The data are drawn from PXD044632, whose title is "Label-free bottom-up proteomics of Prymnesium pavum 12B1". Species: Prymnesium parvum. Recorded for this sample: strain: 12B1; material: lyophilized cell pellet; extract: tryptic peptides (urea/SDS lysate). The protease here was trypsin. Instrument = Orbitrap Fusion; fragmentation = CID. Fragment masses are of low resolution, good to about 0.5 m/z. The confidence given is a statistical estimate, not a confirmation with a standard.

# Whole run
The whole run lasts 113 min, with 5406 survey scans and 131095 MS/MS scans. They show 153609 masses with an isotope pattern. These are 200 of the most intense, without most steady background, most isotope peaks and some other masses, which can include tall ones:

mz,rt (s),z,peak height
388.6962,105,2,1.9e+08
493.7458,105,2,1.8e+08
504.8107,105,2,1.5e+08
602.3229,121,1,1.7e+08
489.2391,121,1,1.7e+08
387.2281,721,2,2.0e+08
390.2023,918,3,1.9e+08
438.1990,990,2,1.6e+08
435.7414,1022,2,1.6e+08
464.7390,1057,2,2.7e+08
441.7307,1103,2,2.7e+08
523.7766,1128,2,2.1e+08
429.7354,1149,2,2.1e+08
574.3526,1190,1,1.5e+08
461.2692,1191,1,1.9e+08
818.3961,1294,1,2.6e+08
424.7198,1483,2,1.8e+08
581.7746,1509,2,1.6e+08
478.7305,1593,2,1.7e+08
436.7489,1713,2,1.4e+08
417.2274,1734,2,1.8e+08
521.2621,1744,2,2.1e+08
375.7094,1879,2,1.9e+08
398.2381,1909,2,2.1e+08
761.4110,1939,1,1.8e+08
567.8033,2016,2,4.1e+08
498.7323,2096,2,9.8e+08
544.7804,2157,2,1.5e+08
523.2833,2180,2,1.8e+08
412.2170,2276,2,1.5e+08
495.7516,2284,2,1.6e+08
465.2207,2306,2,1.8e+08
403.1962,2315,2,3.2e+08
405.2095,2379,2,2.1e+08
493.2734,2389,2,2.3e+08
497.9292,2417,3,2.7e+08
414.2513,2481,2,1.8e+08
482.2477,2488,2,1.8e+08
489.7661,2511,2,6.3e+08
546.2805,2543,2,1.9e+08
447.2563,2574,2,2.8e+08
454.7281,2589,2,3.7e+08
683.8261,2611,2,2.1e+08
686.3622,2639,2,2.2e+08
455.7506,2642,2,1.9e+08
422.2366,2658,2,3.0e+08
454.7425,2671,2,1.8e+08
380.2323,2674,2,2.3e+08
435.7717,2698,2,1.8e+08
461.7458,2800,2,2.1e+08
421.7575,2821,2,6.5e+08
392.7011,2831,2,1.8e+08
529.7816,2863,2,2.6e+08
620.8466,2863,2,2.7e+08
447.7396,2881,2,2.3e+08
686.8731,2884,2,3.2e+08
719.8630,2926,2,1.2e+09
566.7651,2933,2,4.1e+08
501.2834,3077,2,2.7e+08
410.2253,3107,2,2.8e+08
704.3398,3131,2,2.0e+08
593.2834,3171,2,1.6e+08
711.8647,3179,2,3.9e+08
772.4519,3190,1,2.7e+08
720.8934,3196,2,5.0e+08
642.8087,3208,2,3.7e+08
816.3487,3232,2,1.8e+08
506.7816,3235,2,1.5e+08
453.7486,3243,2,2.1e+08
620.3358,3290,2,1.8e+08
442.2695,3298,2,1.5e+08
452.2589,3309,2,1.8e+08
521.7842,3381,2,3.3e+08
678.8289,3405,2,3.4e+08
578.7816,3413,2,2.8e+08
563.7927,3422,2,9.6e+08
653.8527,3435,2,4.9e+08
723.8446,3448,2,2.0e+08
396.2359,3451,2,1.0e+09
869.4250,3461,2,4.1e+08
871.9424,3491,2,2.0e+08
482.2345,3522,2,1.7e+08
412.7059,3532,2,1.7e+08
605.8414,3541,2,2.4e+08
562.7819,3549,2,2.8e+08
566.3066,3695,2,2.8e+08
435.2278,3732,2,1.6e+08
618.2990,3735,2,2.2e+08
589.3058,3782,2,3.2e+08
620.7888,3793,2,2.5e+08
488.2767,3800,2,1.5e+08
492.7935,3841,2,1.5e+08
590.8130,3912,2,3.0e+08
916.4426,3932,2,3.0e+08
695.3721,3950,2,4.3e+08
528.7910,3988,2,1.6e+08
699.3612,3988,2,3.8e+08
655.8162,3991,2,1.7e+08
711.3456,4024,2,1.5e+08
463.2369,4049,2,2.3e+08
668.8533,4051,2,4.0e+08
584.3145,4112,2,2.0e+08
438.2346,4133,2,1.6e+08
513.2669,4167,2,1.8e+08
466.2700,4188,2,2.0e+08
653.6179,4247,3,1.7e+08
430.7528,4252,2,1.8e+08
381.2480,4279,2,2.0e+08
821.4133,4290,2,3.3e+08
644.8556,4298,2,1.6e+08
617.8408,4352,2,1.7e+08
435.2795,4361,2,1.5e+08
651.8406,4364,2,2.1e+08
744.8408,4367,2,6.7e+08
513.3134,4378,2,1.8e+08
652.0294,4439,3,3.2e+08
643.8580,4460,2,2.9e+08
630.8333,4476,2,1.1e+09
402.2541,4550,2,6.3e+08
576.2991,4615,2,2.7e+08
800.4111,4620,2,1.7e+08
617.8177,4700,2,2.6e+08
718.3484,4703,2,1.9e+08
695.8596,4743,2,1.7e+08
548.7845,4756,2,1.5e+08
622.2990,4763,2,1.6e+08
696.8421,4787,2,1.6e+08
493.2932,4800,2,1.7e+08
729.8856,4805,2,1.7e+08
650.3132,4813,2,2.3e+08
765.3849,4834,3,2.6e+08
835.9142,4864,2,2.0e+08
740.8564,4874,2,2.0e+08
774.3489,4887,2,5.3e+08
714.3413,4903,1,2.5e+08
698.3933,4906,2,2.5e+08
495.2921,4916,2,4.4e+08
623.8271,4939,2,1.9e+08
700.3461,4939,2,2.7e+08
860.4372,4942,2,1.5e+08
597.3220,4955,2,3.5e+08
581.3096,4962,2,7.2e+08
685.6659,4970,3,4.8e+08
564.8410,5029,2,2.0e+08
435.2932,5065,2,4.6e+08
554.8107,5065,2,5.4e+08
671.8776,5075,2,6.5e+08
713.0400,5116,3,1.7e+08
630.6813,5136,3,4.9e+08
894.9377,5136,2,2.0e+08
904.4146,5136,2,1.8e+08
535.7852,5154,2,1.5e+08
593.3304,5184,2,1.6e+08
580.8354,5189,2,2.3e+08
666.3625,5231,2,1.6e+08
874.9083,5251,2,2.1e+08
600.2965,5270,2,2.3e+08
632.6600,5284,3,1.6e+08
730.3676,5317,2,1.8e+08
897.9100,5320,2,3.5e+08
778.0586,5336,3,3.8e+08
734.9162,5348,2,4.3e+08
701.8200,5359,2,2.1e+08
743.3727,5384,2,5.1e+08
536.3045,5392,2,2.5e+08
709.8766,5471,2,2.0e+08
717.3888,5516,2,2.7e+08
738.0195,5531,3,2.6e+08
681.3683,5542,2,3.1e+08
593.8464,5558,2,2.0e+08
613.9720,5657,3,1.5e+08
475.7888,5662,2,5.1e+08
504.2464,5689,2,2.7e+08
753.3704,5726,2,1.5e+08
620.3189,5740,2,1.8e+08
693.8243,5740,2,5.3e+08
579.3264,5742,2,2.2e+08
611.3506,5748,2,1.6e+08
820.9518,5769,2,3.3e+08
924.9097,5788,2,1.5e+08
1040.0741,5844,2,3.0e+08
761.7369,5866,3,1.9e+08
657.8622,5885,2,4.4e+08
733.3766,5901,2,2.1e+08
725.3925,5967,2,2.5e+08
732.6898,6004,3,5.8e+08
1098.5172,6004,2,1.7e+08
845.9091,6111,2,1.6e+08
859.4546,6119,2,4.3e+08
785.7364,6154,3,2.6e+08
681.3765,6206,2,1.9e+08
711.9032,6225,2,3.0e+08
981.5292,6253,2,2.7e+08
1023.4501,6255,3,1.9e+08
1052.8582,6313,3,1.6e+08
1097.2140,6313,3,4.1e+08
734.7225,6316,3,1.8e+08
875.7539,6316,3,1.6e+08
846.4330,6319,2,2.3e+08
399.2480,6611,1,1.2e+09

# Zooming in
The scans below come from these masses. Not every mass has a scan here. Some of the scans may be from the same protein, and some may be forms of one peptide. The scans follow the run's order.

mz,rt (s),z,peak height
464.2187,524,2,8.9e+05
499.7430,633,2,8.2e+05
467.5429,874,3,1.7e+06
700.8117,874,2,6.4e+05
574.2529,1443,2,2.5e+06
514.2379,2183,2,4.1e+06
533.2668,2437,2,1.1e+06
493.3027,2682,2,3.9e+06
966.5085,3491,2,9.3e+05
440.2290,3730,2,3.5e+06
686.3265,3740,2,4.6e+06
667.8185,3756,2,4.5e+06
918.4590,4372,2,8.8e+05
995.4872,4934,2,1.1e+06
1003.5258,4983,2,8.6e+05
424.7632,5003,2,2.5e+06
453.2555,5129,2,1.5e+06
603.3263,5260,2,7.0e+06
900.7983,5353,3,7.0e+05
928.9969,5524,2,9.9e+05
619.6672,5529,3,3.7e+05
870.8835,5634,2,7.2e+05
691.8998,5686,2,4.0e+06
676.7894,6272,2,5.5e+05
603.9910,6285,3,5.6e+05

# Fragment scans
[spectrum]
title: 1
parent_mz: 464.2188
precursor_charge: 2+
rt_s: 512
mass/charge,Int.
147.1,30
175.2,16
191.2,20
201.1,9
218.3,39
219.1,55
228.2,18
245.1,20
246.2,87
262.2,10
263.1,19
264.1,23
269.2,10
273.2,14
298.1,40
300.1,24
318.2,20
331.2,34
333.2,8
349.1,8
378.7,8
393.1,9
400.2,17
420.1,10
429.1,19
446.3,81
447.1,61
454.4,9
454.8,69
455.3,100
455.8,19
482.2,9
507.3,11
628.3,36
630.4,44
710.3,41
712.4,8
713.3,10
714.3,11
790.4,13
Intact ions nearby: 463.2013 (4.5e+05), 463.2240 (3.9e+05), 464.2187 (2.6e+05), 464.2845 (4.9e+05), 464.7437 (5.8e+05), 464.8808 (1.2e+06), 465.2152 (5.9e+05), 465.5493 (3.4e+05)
Fragment assignments:
  147.1 y1
  218.3 y2
  333.2 y3
  420.1 y4
  630.4 y6
  790.4 y7
  298.1 b2
  710.3 b6
  201.1 y2-NH3
  455.3 p-H2O²⁺
Call: HC[Carbamidomethyl]PLSDAK [confident]
Source protein: MIR domain-containing protein (AB1Y20_000761, A0AB34K5R9)

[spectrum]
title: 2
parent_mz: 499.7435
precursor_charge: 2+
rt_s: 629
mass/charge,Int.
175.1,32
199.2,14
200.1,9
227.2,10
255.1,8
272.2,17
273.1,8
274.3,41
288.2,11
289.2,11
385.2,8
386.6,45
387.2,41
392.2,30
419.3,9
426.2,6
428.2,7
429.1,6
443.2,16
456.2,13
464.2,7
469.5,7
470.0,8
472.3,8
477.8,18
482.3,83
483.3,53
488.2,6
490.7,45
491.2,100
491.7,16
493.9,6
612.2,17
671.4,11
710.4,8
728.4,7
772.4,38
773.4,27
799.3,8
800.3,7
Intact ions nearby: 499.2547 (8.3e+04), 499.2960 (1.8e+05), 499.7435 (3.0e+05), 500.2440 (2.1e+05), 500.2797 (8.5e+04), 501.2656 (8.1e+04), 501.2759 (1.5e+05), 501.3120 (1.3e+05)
Fragment assignments:
  175.1 y1
  426.2 y3
  483.3 y4
  612.2 y5
  772.4 y6
  386.6 y6²⁺
  443.2 y7²⁺
  227.2 b2
  387.2 b3
  710.4 b6
  272.2 y2-NH3
  199.2 a2
  488.2 a4
  491.2 p-H2O²⁺
Call: LLC[Carbamidomethyl]EGHNR [confident]
Source protein: MIR domain-containing protein (AB1Y20_000761, A0AB34K5R9)

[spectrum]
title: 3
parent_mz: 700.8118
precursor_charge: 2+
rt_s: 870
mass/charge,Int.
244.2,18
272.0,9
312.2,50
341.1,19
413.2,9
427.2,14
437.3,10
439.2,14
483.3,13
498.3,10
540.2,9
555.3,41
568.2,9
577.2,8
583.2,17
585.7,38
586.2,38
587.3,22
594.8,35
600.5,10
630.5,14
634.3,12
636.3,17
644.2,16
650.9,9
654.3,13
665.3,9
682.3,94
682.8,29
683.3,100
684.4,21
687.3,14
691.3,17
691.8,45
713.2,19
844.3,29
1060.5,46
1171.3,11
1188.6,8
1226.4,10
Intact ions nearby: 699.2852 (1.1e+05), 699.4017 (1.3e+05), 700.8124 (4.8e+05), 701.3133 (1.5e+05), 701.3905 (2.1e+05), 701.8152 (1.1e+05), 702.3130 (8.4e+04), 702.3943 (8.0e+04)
Fragment assignments:
  312.2 y2
  427.2 y3
  498.3 y4
  555.3 y5
  844.3 y7
  1060.5 y9
  1188.6 y10
  594.8 y10²⁺
  644.2 y11²⁺
  341.1 b3
  1226.4 b11
  540.2 b5-NH3
  691.8 p-H2O²⁺
Call: LVQSEC[Carbamidomethyl]EGADHR [confident]
Source protein: MIR domain-containing protein (AB1Y20_000761, A0AB34K5R9)

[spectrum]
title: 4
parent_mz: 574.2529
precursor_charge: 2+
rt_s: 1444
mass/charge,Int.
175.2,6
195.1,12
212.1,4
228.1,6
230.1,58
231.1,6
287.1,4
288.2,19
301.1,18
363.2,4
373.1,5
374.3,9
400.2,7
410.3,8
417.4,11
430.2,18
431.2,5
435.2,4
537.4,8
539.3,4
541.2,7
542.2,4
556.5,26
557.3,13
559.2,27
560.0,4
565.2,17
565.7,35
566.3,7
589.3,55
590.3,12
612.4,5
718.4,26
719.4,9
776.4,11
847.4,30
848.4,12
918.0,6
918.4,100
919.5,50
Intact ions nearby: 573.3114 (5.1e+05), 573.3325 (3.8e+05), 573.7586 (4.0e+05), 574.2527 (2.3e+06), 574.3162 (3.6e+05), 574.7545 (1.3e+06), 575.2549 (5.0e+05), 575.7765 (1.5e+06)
Fragment assignments:
  175.2 y1
  363.2 y3
  589.3 y5
  718.4 y6
  847.4 y7
  918.4 y8
  230.1 b2
  301.1 b3
  430.2 b4
  559.2 b5
  288.2 y2-H2O
  212.1 b2-H2O
  541.2 b5-H2O
  565.7 p-H2O²⁺
  431.2 b4+i
  590.3 y5+i
  719.4 y6+i
  848.4 y7+i
  919.5 y8+i
Call: TQAEEPEGMR [confident]
Source protein: MIR domain-containing protein (AB1Y20_000761, A0AB34K5R9)

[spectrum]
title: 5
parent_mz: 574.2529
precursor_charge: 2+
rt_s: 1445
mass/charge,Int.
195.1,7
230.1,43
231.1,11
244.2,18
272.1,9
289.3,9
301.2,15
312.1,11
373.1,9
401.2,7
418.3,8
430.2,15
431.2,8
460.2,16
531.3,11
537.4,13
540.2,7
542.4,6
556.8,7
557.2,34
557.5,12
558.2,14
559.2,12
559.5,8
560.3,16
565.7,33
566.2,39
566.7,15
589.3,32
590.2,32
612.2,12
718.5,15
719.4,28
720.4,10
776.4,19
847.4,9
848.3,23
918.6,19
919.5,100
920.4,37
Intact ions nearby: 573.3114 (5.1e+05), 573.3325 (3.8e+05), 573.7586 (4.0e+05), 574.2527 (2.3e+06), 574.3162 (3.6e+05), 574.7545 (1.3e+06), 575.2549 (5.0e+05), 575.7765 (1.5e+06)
The same precursor as scan 4 and at about the same time. Shared peaks include scan 4's b2, b3, b4, y5, y6, y7 and y8.
Fragment assignments:
  589.3 y5
  718.5 y6
  847.4 y7
  918.6 y8
  230.1 b2
  301.2 b3
  430.2 b4
  542.4 b5-NH3
  531.3 a5
  565.7 p-H2O²⁺
  566.2 p-NH3²⁺
Call: TQAEEPEGMR [probable]
Source protein: MIR domain-containing protein (AB1Y20_000761, A0AB34K5R9)

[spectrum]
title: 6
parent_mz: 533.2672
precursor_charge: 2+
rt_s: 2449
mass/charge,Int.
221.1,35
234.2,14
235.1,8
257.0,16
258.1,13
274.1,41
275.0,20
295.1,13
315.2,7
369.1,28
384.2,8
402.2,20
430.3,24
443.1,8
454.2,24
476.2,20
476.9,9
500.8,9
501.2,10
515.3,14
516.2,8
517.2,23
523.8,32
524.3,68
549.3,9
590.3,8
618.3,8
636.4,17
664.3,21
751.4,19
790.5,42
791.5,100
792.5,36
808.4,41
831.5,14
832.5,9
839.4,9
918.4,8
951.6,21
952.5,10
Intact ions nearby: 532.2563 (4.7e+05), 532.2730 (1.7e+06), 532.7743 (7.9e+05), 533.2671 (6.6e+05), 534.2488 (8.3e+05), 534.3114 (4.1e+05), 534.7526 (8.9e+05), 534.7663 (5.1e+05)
Fragment assignments:
  430.3 y4
  517.2 y5
  664.3 y6
  751.4 y7
  808.4 y8
  454.2 y9²⁺
  258.1 b3
  402.2 b5
  549.3 b6
  636.4 b7
  790.5 b9
  384.2 b5-H2O
  618.3 b7-H2O
  524.3 p-H2O²⁺
Call: SAVGSFSPGTR [confident]
Source protein: LAA1-like C-terminal TPR repeats domain-containing protein (AB1Y20_022238, A0AB34JHT4)

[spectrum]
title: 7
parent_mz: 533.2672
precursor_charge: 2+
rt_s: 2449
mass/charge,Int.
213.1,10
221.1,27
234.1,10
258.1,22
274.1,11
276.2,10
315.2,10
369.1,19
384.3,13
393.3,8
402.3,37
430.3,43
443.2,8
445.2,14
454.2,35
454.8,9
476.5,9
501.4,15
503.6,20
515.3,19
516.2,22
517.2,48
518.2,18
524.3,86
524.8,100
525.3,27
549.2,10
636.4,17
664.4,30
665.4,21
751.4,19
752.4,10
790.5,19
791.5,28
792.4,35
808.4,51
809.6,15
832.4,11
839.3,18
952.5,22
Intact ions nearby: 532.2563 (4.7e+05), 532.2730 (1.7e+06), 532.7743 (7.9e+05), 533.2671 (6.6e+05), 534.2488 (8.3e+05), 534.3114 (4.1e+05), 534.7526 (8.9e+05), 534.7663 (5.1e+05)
Same precursor as scan 6 and at about the same time. The peaks in common include that scan's b6, b7, y4, y5, y6, y7, y8 and y9²⁺.
Fragment assignments:
  276.2 y2
  430.3 y4
  517.2 y5
  664.4 y6
  751.4 y7
  808.4 y8
  454.2 y9²⁺
  258.1 b3
  315.2 b4
  402.3 b5
  549.2 b6
  636.4 b7
  384.3 b5-H2O
  790.5 b9 or y8-H2O
  524.8 p-H2O²⁺
  518.2 y5+i
  752.4 y7+i
  809.6 y8+i
Call: SAVGSFSPGTR [confident]
Source protein: LAA1-like C-terminal TPR repeats domain-containing protein (AB1Y20_022238, A0AB34JHT4)

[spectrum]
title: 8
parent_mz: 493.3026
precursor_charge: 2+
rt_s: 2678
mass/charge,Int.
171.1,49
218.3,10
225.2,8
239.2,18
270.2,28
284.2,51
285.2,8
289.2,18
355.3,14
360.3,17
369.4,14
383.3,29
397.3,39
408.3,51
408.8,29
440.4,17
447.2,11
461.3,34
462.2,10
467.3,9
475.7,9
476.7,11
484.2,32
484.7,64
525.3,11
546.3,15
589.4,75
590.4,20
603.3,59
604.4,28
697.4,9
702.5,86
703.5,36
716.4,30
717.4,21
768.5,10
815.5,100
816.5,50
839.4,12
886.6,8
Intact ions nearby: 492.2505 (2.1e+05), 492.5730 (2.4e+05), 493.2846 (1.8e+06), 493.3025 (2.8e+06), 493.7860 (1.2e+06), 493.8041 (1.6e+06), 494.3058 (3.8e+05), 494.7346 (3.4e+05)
Fragment assignments:
  218.3 y2
  289.2 y3
  360.3 y4
  461.3 y5
  589.4 y6
  702.5 y7
  815.5 y8
  408.3 y8²⁺
  886.6 y9
  171.1 b2
  284.2 b3
  397.3 b4
  525.3 b5
  697.4 b7
  768.5 b8
  839.4 b9
  369.4 a4
  484.7 p-H2O²⁺
  462.2 y5+i
  590.4 y6+i
  703.5 y7+i
  816.5 y8+i
Call: VAILQTAAAK [confident]
Source protein: MIR domain-containing protein (AB1Y20_000761, A0AB34K5R9)

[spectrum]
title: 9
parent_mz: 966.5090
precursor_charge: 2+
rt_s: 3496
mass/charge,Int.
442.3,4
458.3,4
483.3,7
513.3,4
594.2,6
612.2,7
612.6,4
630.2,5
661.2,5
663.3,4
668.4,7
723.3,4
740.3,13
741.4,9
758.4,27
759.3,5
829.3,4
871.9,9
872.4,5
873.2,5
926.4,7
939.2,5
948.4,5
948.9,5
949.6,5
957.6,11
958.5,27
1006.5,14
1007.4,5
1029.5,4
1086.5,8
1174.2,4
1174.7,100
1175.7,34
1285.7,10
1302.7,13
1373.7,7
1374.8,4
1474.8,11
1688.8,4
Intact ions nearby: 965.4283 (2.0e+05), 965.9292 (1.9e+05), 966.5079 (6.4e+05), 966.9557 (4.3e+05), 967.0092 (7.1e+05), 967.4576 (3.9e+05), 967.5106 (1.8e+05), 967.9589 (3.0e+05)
Fragment assignments:
  483.3 y5
  668.4 y7
  1174.7 y13
  1302.7 y14
  1373.7 y15
  1474.8 y16
  458.3 b5
  630.2 b7
  758.4 b8
  926.4 b10
  1688.8 b19
  1285.7 y14-NH3
  612.2 b7-H2O
  740.3 b8-H2O
  1006.5 y11 or b11-NH3
  957.6 p-H2O²⁺
  759.3 b8+i
  1175.7 y13+i
  1374.8 y15+i
Call: ESAAVTAQPAPGAINAPAAPK [probable]
Source protein: LAA1-like C-terminal TPR repeats domain-containing protein (AB1Y20_022238, A0AB34JHT4)

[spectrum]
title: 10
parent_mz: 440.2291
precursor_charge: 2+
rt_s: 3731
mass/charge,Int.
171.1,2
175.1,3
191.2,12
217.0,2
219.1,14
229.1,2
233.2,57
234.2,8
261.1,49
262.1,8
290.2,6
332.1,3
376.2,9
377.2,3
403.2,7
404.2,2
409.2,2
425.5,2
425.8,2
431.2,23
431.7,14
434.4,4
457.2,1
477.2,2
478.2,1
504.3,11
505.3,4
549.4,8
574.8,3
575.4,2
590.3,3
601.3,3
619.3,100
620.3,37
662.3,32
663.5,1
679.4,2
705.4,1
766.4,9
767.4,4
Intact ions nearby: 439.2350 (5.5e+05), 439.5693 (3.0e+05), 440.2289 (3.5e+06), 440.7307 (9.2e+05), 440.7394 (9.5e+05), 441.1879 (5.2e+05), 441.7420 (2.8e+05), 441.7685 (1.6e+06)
Fragment assignments:
  175.1 y1
  290.2 y2
  403.2 y3
  504.3 y4
  619.3 y5
  766.4 y6
  261.1 b2
  376.2 b3
  477.2 b4
  590.3 b5
  705.4 b6
  601.3 y5-H2O
  233.2 a2
  431.2 p-H2O²⁺
  404.2 y3+i
  505.3 y4+i
  620.3 y5+i
  767.4 y6+i
Call: LFDTLDR [confident]
Source protein: MIR domain-containing protein (AB1Y20_000761, A0AB34K5R9)

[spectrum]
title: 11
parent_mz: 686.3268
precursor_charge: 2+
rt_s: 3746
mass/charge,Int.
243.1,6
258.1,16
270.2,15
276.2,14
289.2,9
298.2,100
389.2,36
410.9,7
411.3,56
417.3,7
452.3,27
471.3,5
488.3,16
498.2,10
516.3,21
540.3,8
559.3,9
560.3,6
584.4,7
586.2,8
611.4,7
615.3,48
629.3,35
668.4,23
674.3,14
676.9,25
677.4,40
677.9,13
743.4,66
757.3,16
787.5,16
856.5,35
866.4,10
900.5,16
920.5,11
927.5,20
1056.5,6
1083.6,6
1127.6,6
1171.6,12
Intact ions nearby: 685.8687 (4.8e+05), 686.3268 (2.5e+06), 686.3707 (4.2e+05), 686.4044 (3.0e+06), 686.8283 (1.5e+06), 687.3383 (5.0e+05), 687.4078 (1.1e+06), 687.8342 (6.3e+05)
Fragment assignments:
  289.2 y2
  452.3 y3
  615.3 y4
  743.4 y5
  856.5 y6
  927.5 y7
  1056.5 y8
  1171.6 y9
  586.2 y9²⁺
  516.3 b5
  629.3 b6
  757.3 b7
  920.5 b8
  1083.6 b9
  298.2 b3-H2O
  498.2 b5-H2O
  611.4 b6-H2O
  417.3 a4
  488.3 a5
  677.4 p-H2O²⁺
Call: LSDEAIQYYNR [confident]
Source protein: MIR domain-containing protein (AB1Y20_000761, A0AB34K5R9)

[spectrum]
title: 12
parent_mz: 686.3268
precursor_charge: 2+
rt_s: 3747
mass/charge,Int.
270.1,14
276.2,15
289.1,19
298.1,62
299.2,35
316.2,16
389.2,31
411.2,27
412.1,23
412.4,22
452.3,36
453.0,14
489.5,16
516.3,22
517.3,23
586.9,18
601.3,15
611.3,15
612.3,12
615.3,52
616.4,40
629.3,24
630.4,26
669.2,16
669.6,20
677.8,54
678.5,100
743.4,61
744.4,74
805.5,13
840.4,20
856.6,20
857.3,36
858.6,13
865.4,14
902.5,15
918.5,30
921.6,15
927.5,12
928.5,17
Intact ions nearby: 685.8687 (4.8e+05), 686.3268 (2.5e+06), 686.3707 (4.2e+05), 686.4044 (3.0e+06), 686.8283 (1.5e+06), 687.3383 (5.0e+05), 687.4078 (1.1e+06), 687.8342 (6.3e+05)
The same precursor as scan 11 and at about the same time. Recurring here: scan 11's b5, b6, y2, y3, y4, y5, y6 and y7.
Fragment assignments:
  289.1 y2
  452.3 y3
  615.3 y4
  743.4 y5
  856.6 y6
  927.5 y7
  316.2 b3
  516.3 b5
  629.3 b6
  298.1 b3-H2O
  611.3 b6-H2O
  902.5 b8-H2O
  677.8 p-H2O²⁺
Call: LSDEAIQYYNR [confident]
Source protein: MIR domain-containing protein (AB1Y20_000761, A0AB34K5R9)

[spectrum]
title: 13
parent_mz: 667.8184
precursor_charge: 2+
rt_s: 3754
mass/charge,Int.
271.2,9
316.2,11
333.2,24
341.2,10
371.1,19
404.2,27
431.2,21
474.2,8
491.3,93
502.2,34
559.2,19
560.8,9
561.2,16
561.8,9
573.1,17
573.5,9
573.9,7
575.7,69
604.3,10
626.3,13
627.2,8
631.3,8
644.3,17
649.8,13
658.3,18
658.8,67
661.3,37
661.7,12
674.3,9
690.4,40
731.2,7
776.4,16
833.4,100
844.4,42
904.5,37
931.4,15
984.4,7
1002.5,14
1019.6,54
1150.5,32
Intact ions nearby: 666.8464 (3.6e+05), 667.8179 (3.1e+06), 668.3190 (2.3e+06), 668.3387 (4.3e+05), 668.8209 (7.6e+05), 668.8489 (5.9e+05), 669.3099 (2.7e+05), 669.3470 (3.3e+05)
Fragment assignments:
  333.2 y3
  404.2 y4
  491.3 y5
  604.3 y6
  661.3 y7
  776.4 y8
  833.4 y9
  904.5 y10
  1019.6 y11
  1150.5 y12
  575.7 y12²⁺
  316.2 b3
  431.2 b4
  502.2 b5
  559.2 b6
  674.3 b7
  731.2 b8
  844.4 b9
  931.4 b10
  1002.5 b11
  644.3 y7-NH3
  984.4 b11-H2O
  658.8 p-H2O²⁺
Call: ALMDAGDGLSAGTR [confident]
Source protein: MIR domain-containing protein (AB1Y20_000761, A0AB34K5R9)

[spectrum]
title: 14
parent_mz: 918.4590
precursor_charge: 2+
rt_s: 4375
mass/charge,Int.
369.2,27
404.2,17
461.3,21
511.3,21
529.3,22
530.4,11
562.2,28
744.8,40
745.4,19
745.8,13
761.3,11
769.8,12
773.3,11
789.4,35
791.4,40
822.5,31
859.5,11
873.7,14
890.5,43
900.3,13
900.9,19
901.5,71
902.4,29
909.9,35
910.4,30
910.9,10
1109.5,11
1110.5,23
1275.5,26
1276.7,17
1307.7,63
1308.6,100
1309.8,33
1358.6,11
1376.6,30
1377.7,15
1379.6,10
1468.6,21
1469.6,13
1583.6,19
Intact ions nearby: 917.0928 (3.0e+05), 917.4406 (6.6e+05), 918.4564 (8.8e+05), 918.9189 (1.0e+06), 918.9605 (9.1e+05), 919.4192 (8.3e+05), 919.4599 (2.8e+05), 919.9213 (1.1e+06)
Fragment assignments: no ion series assigned
Call: no peptide assigned

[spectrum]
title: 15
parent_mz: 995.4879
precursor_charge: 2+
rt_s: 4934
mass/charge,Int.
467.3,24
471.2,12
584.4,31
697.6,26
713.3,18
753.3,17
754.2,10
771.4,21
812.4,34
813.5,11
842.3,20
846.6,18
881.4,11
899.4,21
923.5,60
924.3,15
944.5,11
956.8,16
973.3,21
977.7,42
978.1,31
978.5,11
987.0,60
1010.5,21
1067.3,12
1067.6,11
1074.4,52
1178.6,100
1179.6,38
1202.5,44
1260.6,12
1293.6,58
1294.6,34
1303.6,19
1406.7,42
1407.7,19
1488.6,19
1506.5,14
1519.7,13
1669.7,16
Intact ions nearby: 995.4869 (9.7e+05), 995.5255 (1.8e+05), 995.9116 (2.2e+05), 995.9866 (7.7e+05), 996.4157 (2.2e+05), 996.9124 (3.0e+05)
Fragment assignments:
  923.5 y9
  1010.5 y10
  1178.6 y12
  1293.6 y13
  1406.7 y14
  1519.7 y15
  471.2 b6
  584.4 b7
  697.6 b8
  812.4 b9
  1067.6 b12
  987.0 p-H2O²⁺
  813.5 b9+i
  924.3 y9+i
  1179.6 y12+i
  1294.6 y13+i
  1407.7 y14+i
Call: AGDVGAIIDPASPGDSSYAVK [probable]
Source protein: MIR domain-containing protein (AB1Y20_000761, A0AB34K5R9)

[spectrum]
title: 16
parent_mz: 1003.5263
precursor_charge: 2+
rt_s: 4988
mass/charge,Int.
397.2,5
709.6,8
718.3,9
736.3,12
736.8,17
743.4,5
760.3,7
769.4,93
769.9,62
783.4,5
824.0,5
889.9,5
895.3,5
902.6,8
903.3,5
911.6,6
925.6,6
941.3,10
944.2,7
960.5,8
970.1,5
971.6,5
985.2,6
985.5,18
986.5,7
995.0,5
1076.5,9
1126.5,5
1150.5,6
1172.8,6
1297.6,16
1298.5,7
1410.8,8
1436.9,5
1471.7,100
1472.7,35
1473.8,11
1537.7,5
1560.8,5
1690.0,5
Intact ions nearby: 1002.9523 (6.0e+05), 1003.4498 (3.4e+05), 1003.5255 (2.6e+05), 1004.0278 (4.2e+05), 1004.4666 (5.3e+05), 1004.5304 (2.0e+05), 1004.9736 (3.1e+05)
Fragment assignments:
  783.4 y7
  1297.6 y11
  1410.8 y12
  911.6 y16²⁺
  397.2 b4
  709.6 b7
  1560.8 b14
  1690.0 b15
  902.6 y16-H2O²⁺
  1076.5 b10-H2O
  1298.5 y11+i
Call: ALVLQALQEQEEAHEVAK [probable]
Source protein: MIR domain-containing protein (AB1Y20_000761, A0AB34K5R9)

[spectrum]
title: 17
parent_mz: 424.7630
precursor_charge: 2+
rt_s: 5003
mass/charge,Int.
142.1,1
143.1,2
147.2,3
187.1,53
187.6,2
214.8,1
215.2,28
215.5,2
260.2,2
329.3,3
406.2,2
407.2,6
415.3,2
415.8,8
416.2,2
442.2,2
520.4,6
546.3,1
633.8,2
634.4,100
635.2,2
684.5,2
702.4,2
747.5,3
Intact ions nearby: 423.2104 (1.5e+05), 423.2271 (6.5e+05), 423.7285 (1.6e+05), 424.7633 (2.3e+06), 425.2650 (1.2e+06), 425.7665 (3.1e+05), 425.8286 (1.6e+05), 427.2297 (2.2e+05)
Fragment assignments:
  147.2 y1
  260.2 y2
  407.2 y3
  520.4 y4
  634.4 y5
  747.5 y6
  215.2 b2
  329.3 b3
  702.4 b6
  187.1 a2
  415.8 p-H2O²⁺
  635.2 y5+i
Call: TLNLFLK [confident]
Source protein: MIR domain-containing protein (AB1Y20_000761, A0AB34K5R9)

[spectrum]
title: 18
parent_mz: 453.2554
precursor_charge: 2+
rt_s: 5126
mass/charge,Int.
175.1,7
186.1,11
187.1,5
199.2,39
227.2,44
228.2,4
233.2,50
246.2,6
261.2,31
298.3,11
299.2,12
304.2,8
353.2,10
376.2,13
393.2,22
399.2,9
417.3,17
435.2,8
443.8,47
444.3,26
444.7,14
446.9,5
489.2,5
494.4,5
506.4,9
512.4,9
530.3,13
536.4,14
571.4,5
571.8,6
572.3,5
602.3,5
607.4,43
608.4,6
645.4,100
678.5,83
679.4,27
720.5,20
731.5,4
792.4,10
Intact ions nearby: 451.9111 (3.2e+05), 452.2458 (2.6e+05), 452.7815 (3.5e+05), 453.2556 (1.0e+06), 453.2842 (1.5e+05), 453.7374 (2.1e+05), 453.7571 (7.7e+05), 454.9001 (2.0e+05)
Fragment assignments:
  175.1 y1
  304.2 y2
  417.3 y3
  530.3 y4
  645.4 y5
  792.4 y6
  261.2 b2
  376.2 b3
  489.2 b4
  602.3 b5
  731.5 b6
  399.2 y3-H2O
  512.4 y4-H2O
  233.2 a2
  443.8 p-H2O²⁺
Call: LFDLIER [possible]; LFDLLER [possible]
Mass alone cannot separate the I and L versions.
Source protein: LAA1-like C-terminal TPR repeats domain-containing protein (AB1Y20_022238, A0AB34JHT4)

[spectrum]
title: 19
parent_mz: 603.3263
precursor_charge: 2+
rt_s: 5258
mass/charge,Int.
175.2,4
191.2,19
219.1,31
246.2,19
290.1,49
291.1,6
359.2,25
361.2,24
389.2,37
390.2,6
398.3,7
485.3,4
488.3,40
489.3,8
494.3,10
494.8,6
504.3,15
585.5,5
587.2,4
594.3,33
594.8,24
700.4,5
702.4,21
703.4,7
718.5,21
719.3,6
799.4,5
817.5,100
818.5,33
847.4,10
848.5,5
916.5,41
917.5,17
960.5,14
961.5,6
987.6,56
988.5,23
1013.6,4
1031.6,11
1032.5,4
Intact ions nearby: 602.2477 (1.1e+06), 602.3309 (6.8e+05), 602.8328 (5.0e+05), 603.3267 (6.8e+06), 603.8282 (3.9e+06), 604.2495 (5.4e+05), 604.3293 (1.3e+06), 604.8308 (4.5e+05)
Fragment assignments:
  175.2 y1
  246.2 y2
  359.2 y3
  488.3 y4
  702.4 y6
  817.5 y7
  916.5 y8
  987.6 y9
  494.3 y9²⁺
  219.1 b2
  290.1 b3
  389.2 b4
  504.3 b5
  718.5 b7
  847.4 b8
  960.5 b9
  1031.6 b10
  799.4 y7-H2O
  485.3 y9-H2O²⁺
  587.2 b6-H2O
  700.4 b7-H2O
  1013.6 b10-H2O
  191.2 a2
  361.2 a4
  594.3 p-H2O²⁺
  390.2 b4+i
  489.3 y4+i
  703.4 y6+i
  719.3 b7+i
  818.5 y7+i
  848.5 b8+i
  917.5 y8+i
  961.5 b9+i
  988.5 y9+i
  1032.5 b10+i
Call: AFAVDTLELAR [confident]
Source protein: MIR domain-containing protein (AB1Y20_000761, A0AB34K5R9)

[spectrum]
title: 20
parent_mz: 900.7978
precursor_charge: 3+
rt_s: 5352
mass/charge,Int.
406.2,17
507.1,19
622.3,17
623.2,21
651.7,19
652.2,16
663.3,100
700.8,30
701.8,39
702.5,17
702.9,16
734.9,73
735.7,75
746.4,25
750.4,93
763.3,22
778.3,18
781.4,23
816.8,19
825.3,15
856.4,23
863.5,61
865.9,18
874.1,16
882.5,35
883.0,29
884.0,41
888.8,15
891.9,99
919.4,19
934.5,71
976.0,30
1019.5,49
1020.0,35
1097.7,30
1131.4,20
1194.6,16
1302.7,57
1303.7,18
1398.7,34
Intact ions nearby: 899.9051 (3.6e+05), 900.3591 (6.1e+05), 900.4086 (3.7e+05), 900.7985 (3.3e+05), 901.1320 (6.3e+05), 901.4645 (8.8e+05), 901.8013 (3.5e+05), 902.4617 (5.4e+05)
Fragment assignments:
  406.2 y4
  507.1 y5
  663.3 y7
  750.4 y8
  863.5 y9
  934.5 y10
  1302.7 y14
  651.7 y14²⁺
  816.8 y18²⁺
  1398.7 b14
  884.0 b18²⁺
  919.4 b19²⁺
  976.0 b20²⁺
  1019.5 b21²⁺
  1097.7 b23²⁺
  1194.6 y25²⁺ or b12-H2O
  1303.7 y14+i
Call: AIKPISLESESGDAPSALAISGVTGDSK [probable]
Source protein: RNA cytidine acetyltransferase (AB1Y20_019419, A0AB34JV11)

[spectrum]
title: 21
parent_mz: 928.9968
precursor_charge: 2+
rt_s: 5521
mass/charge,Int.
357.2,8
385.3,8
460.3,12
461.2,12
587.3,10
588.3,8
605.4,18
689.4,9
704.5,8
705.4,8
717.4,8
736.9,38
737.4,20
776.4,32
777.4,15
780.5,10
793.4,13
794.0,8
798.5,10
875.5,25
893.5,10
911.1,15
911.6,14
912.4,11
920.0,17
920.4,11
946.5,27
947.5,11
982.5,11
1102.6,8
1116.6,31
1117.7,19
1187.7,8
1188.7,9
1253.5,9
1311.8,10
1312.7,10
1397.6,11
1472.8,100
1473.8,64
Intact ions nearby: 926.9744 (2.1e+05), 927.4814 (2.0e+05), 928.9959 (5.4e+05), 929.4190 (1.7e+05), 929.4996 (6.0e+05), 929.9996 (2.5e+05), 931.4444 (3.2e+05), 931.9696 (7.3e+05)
Fragment assignments:
  461.2 y4
  689.4 y6
  776.4 y7
  875.5 y8
  946.5 y9
  1116.6 y11
  1187.7 y12
  1472.8 y15
  736.9 y15²⁺
  793.4 y16²⁺
  385.3 b4
  798.5 b9
  911.6 b10
  982.5 b11
  780.5 b9-H2O
  357.2 a4
  893.5 b10-H2O or y18²⁺
  920.0 p-H2O²⁺
  777.4 y7+i
  947.5 y9+i
  1117.7 y11+i
  1473.8 y15+i
Call: ASLLPSTAGLAVSEVNAEK [confident]
Source protein: MIR domain-containing protein (AB1Y20_000761, A0AB34K5R9)

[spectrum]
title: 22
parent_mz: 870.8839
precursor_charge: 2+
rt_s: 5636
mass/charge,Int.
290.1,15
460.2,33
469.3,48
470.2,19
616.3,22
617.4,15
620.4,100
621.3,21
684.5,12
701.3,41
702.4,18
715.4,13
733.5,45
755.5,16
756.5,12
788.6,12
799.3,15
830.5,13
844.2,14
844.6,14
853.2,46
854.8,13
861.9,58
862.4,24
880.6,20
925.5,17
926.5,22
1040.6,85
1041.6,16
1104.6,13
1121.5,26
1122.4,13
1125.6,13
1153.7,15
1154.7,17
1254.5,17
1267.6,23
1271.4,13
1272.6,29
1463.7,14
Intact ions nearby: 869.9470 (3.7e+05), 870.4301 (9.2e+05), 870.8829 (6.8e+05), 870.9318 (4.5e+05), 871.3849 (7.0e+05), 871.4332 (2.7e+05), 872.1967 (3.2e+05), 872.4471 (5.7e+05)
Fragment assignments:
  290.1 y2
  460.2 y4
  620.4 y5
  733.5 y6
  880.6 y7
  1040.6 y8
  1153.7 y9
  1267.6 y10
  701.3 b6
  1121.5 b9
  715.4 y6-H2O
  684.5 b6-NH3
  1104.6 b9-NH3
  861.9 p-H2O²⁺
  621.3 y5+i
  702.4 b6+i
  1041.6 y8+i
  1122.4 b9+i
Call: DQTENLC[Carbamidomethyl]FIC[Carbamidomethyl]GIDR [confident]
Source protein: MIR domain-containing protein (AB1Y20_000761, A0AB34K5R9)

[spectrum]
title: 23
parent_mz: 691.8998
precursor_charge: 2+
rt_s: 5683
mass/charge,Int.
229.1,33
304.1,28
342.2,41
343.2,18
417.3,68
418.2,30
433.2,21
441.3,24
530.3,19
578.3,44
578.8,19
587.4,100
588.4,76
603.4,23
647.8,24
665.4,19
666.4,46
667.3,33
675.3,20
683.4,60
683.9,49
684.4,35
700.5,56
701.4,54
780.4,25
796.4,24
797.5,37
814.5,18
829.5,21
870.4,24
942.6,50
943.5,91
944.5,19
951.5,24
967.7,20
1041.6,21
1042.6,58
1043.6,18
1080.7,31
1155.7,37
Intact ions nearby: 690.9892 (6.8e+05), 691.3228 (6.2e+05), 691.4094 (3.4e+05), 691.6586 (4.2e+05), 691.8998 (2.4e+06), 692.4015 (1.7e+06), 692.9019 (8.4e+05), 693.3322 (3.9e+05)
Fragment assignments:
  304.1 y2
  417.3 y3
  530.3 y4
  587.4 y5
  700.5 y6
  942.6 y8
  1041.6 y9
  229.1 b2
  342.2 b3
  441.3 b4
  796.4 b7
  665.4 b6-H2O
  666.4 b6-NH3
Call: VEIVNQLGLLER [confident]
Source protein: MIR domain-containing protein (AB1Y20_000761, A0AB34K5R9)

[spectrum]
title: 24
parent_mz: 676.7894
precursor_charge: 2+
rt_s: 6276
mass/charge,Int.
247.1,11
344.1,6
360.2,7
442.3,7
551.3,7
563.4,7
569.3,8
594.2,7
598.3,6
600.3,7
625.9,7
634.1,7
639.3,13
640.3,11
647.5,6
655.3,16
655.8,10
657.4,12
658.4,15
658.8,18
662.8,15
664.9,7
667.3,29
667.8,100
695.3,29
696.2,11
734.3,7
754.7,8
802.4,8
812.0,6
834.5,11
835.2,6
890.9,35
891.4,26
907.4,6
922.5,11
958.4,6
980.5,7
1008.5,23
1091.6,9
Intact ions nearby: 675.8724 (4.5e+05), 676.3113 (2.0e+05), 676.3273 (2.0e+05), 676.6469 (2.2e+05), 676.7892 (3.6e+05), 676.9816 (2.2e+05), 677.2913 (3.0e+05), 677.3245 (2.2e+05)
Fragment assignments: no ion series assigned
Call: no confident match

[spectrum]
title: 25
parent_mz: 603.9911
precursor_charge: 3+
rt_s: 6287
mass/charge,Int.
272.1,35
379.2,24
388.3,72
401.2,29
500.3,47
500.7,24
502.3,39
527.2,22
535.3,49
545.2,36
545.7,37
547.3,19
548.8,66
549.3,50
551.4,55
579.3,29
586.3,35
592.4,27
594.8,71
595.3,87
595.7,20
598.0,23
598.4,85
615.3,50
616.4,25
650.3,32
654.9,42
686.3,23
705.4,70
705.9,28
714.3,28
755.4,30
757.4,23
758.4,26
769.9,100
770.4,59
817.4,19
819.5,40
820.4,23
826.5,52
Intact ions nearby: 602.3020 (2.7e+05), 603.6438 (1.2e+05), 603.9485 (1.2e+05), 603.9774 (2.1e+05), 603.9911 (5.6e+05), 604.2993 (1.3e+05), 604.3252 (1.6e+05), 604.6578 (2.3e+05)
Fragment assignments:
  579.3 y4
  650.3 y5
  500.3 y8²⁺
  548.8 y9²⁺
  654.9 y11²⁺
  705.4 y12²⁺
  769.9 y13²⁺
  826.5 y14²⁺
  551.4 y14³⁺
  272.1 b3
  401.2 b4
  502.3 b5
  615.3 b6
  714.3 b7
Call: SAIETLVPHLVAPFC[Carbamidomethyl]R [confident]
Source protein: LAA1-like C-terminal TPR repeats domain-containing protein (AB1Y20_022238, A0AB34JHT4)

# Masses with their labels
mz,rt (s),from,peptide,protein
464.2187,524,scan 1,HC[Carbamidomethyl]PLSDAK,MIR domain-containing protein (A0AB34K5R9)
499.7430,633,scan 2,LLC[Carbamidomethyl]EGHNR,MIR domain-containing protein (A0AB34K5R9)
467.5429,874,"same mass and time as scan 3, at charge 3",LVQSEC[Carbamidomethyl]EGADHR,MIR domain-containing protein (A0AB34K5R9)
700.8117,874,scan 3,LVQSEC[Carbamidomethyl]EGADHR,MIR domain-containing protein (A0AB34K5R9)
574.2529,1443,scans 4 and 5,TQAEEPEGMR,MIR domain-containing protein (A0AB34K5R9)
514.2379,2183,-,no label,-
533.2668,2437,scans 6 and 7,SAVGSFSPGTR,LAA1-like C-terminal TPR repeats domain-containing protein (A0AB34JHT4)
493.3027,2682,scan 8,VAILQTAAAK,MIR domain-containing protein (A0AB34K5R9)
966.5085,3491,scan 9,ESAAVTAQPAPGAINAPAAPK,LAA1-like C-terminal TPR repeats domain-containing protein (A0AB34JHT4)
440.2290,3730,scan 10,LFDTLDR,MIR domain-containing protein (A0AB34K5R9)
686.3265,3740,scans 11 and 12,LSDEAIQYYNR,MIR domain-containing protein (A0AB34K5R9)
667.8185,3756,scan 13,ALMDAGDGLSAGTR,MIR domain-containing protein (A0AB34K5R9)
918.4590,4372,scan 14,no label,-
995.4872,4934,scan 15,AGDVGAIIDPASPGDSSYAVK,MIR domain-containing protein (A0AB34K5R9)
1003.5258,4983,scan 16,ALVLQALQEQEEAHEVAK,MIR domain-containing protein (A0AB34K5R9)
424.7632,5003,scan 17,TLNLFLK,MIR domain-containing protein (A0AB34K5R9)
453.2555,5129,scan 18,LFDLIER (I or L uncertain),LAA1-like C-terminal TPR repeats domain-containing protein (A0AB34JHT4)
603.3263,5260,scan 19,AFAVDTLELAR,MIR domain-containing protein (A0AB34K5R9)
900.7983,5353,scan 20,AIKPISLESESGDAPSALAISGVTGDSK,RNA cytidine acetyltransferase (A0AB34JV11)
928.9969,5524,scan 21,ASLLPSTAGLAVSEVNAEK,MIR domain-containing protein (A0AB34K5R9)
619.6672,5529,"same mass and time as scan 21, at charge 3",ASLLPSTAGLAVSEVNAEK,MIR domain-containing protein (A0AB34K5R9)
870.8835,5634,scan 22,DQTENLC[Carbamidomethyl]FIC[Carbamidomethyl]GIDR,MIR domain-containing protein (A0AB34K5R9)
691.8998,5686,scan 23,VEIVNQLGLLER,MIR domain-containing protein (A0AB34K5R9)
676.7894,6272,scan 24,no label,-
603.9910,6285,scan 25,SAIETLVPHLVAPFC[Carbamidomethyl]R,LAA1-like C-terminal TPR repeats domain-containing protein (A0AB34JHT4)

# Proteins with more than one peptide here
- Scans 1, 2, 3, 4, 5, 8, 10, 11, 12, 13, 15, 16, 17, 19, 21, 22 and 23: 15 peptides of MIR domain-containing protein (AB1Y20_000761, A0AB34K5R9). These scans cover residues 1532-1538, 1603-1621, 1675-1684, 1841-1854, 1869-1887, 1956-1962, 1978-1985, 1996-2007, 2042-2051, 2094-2104, 2109-2120, 2412-2432, 2471-2484 and 2546-2563 of its 2629 residues.
- Scans 6, 7, 9, 18 and 25: 4 peptides of LAA1-like C-terminal TPR repeats domain-containing protein (AB1Y20_022238, A0AB34JHT4). These scans cover residues 296-311, 1122-1128, 1942-1952 and 1961-1981 of its 1994 residues.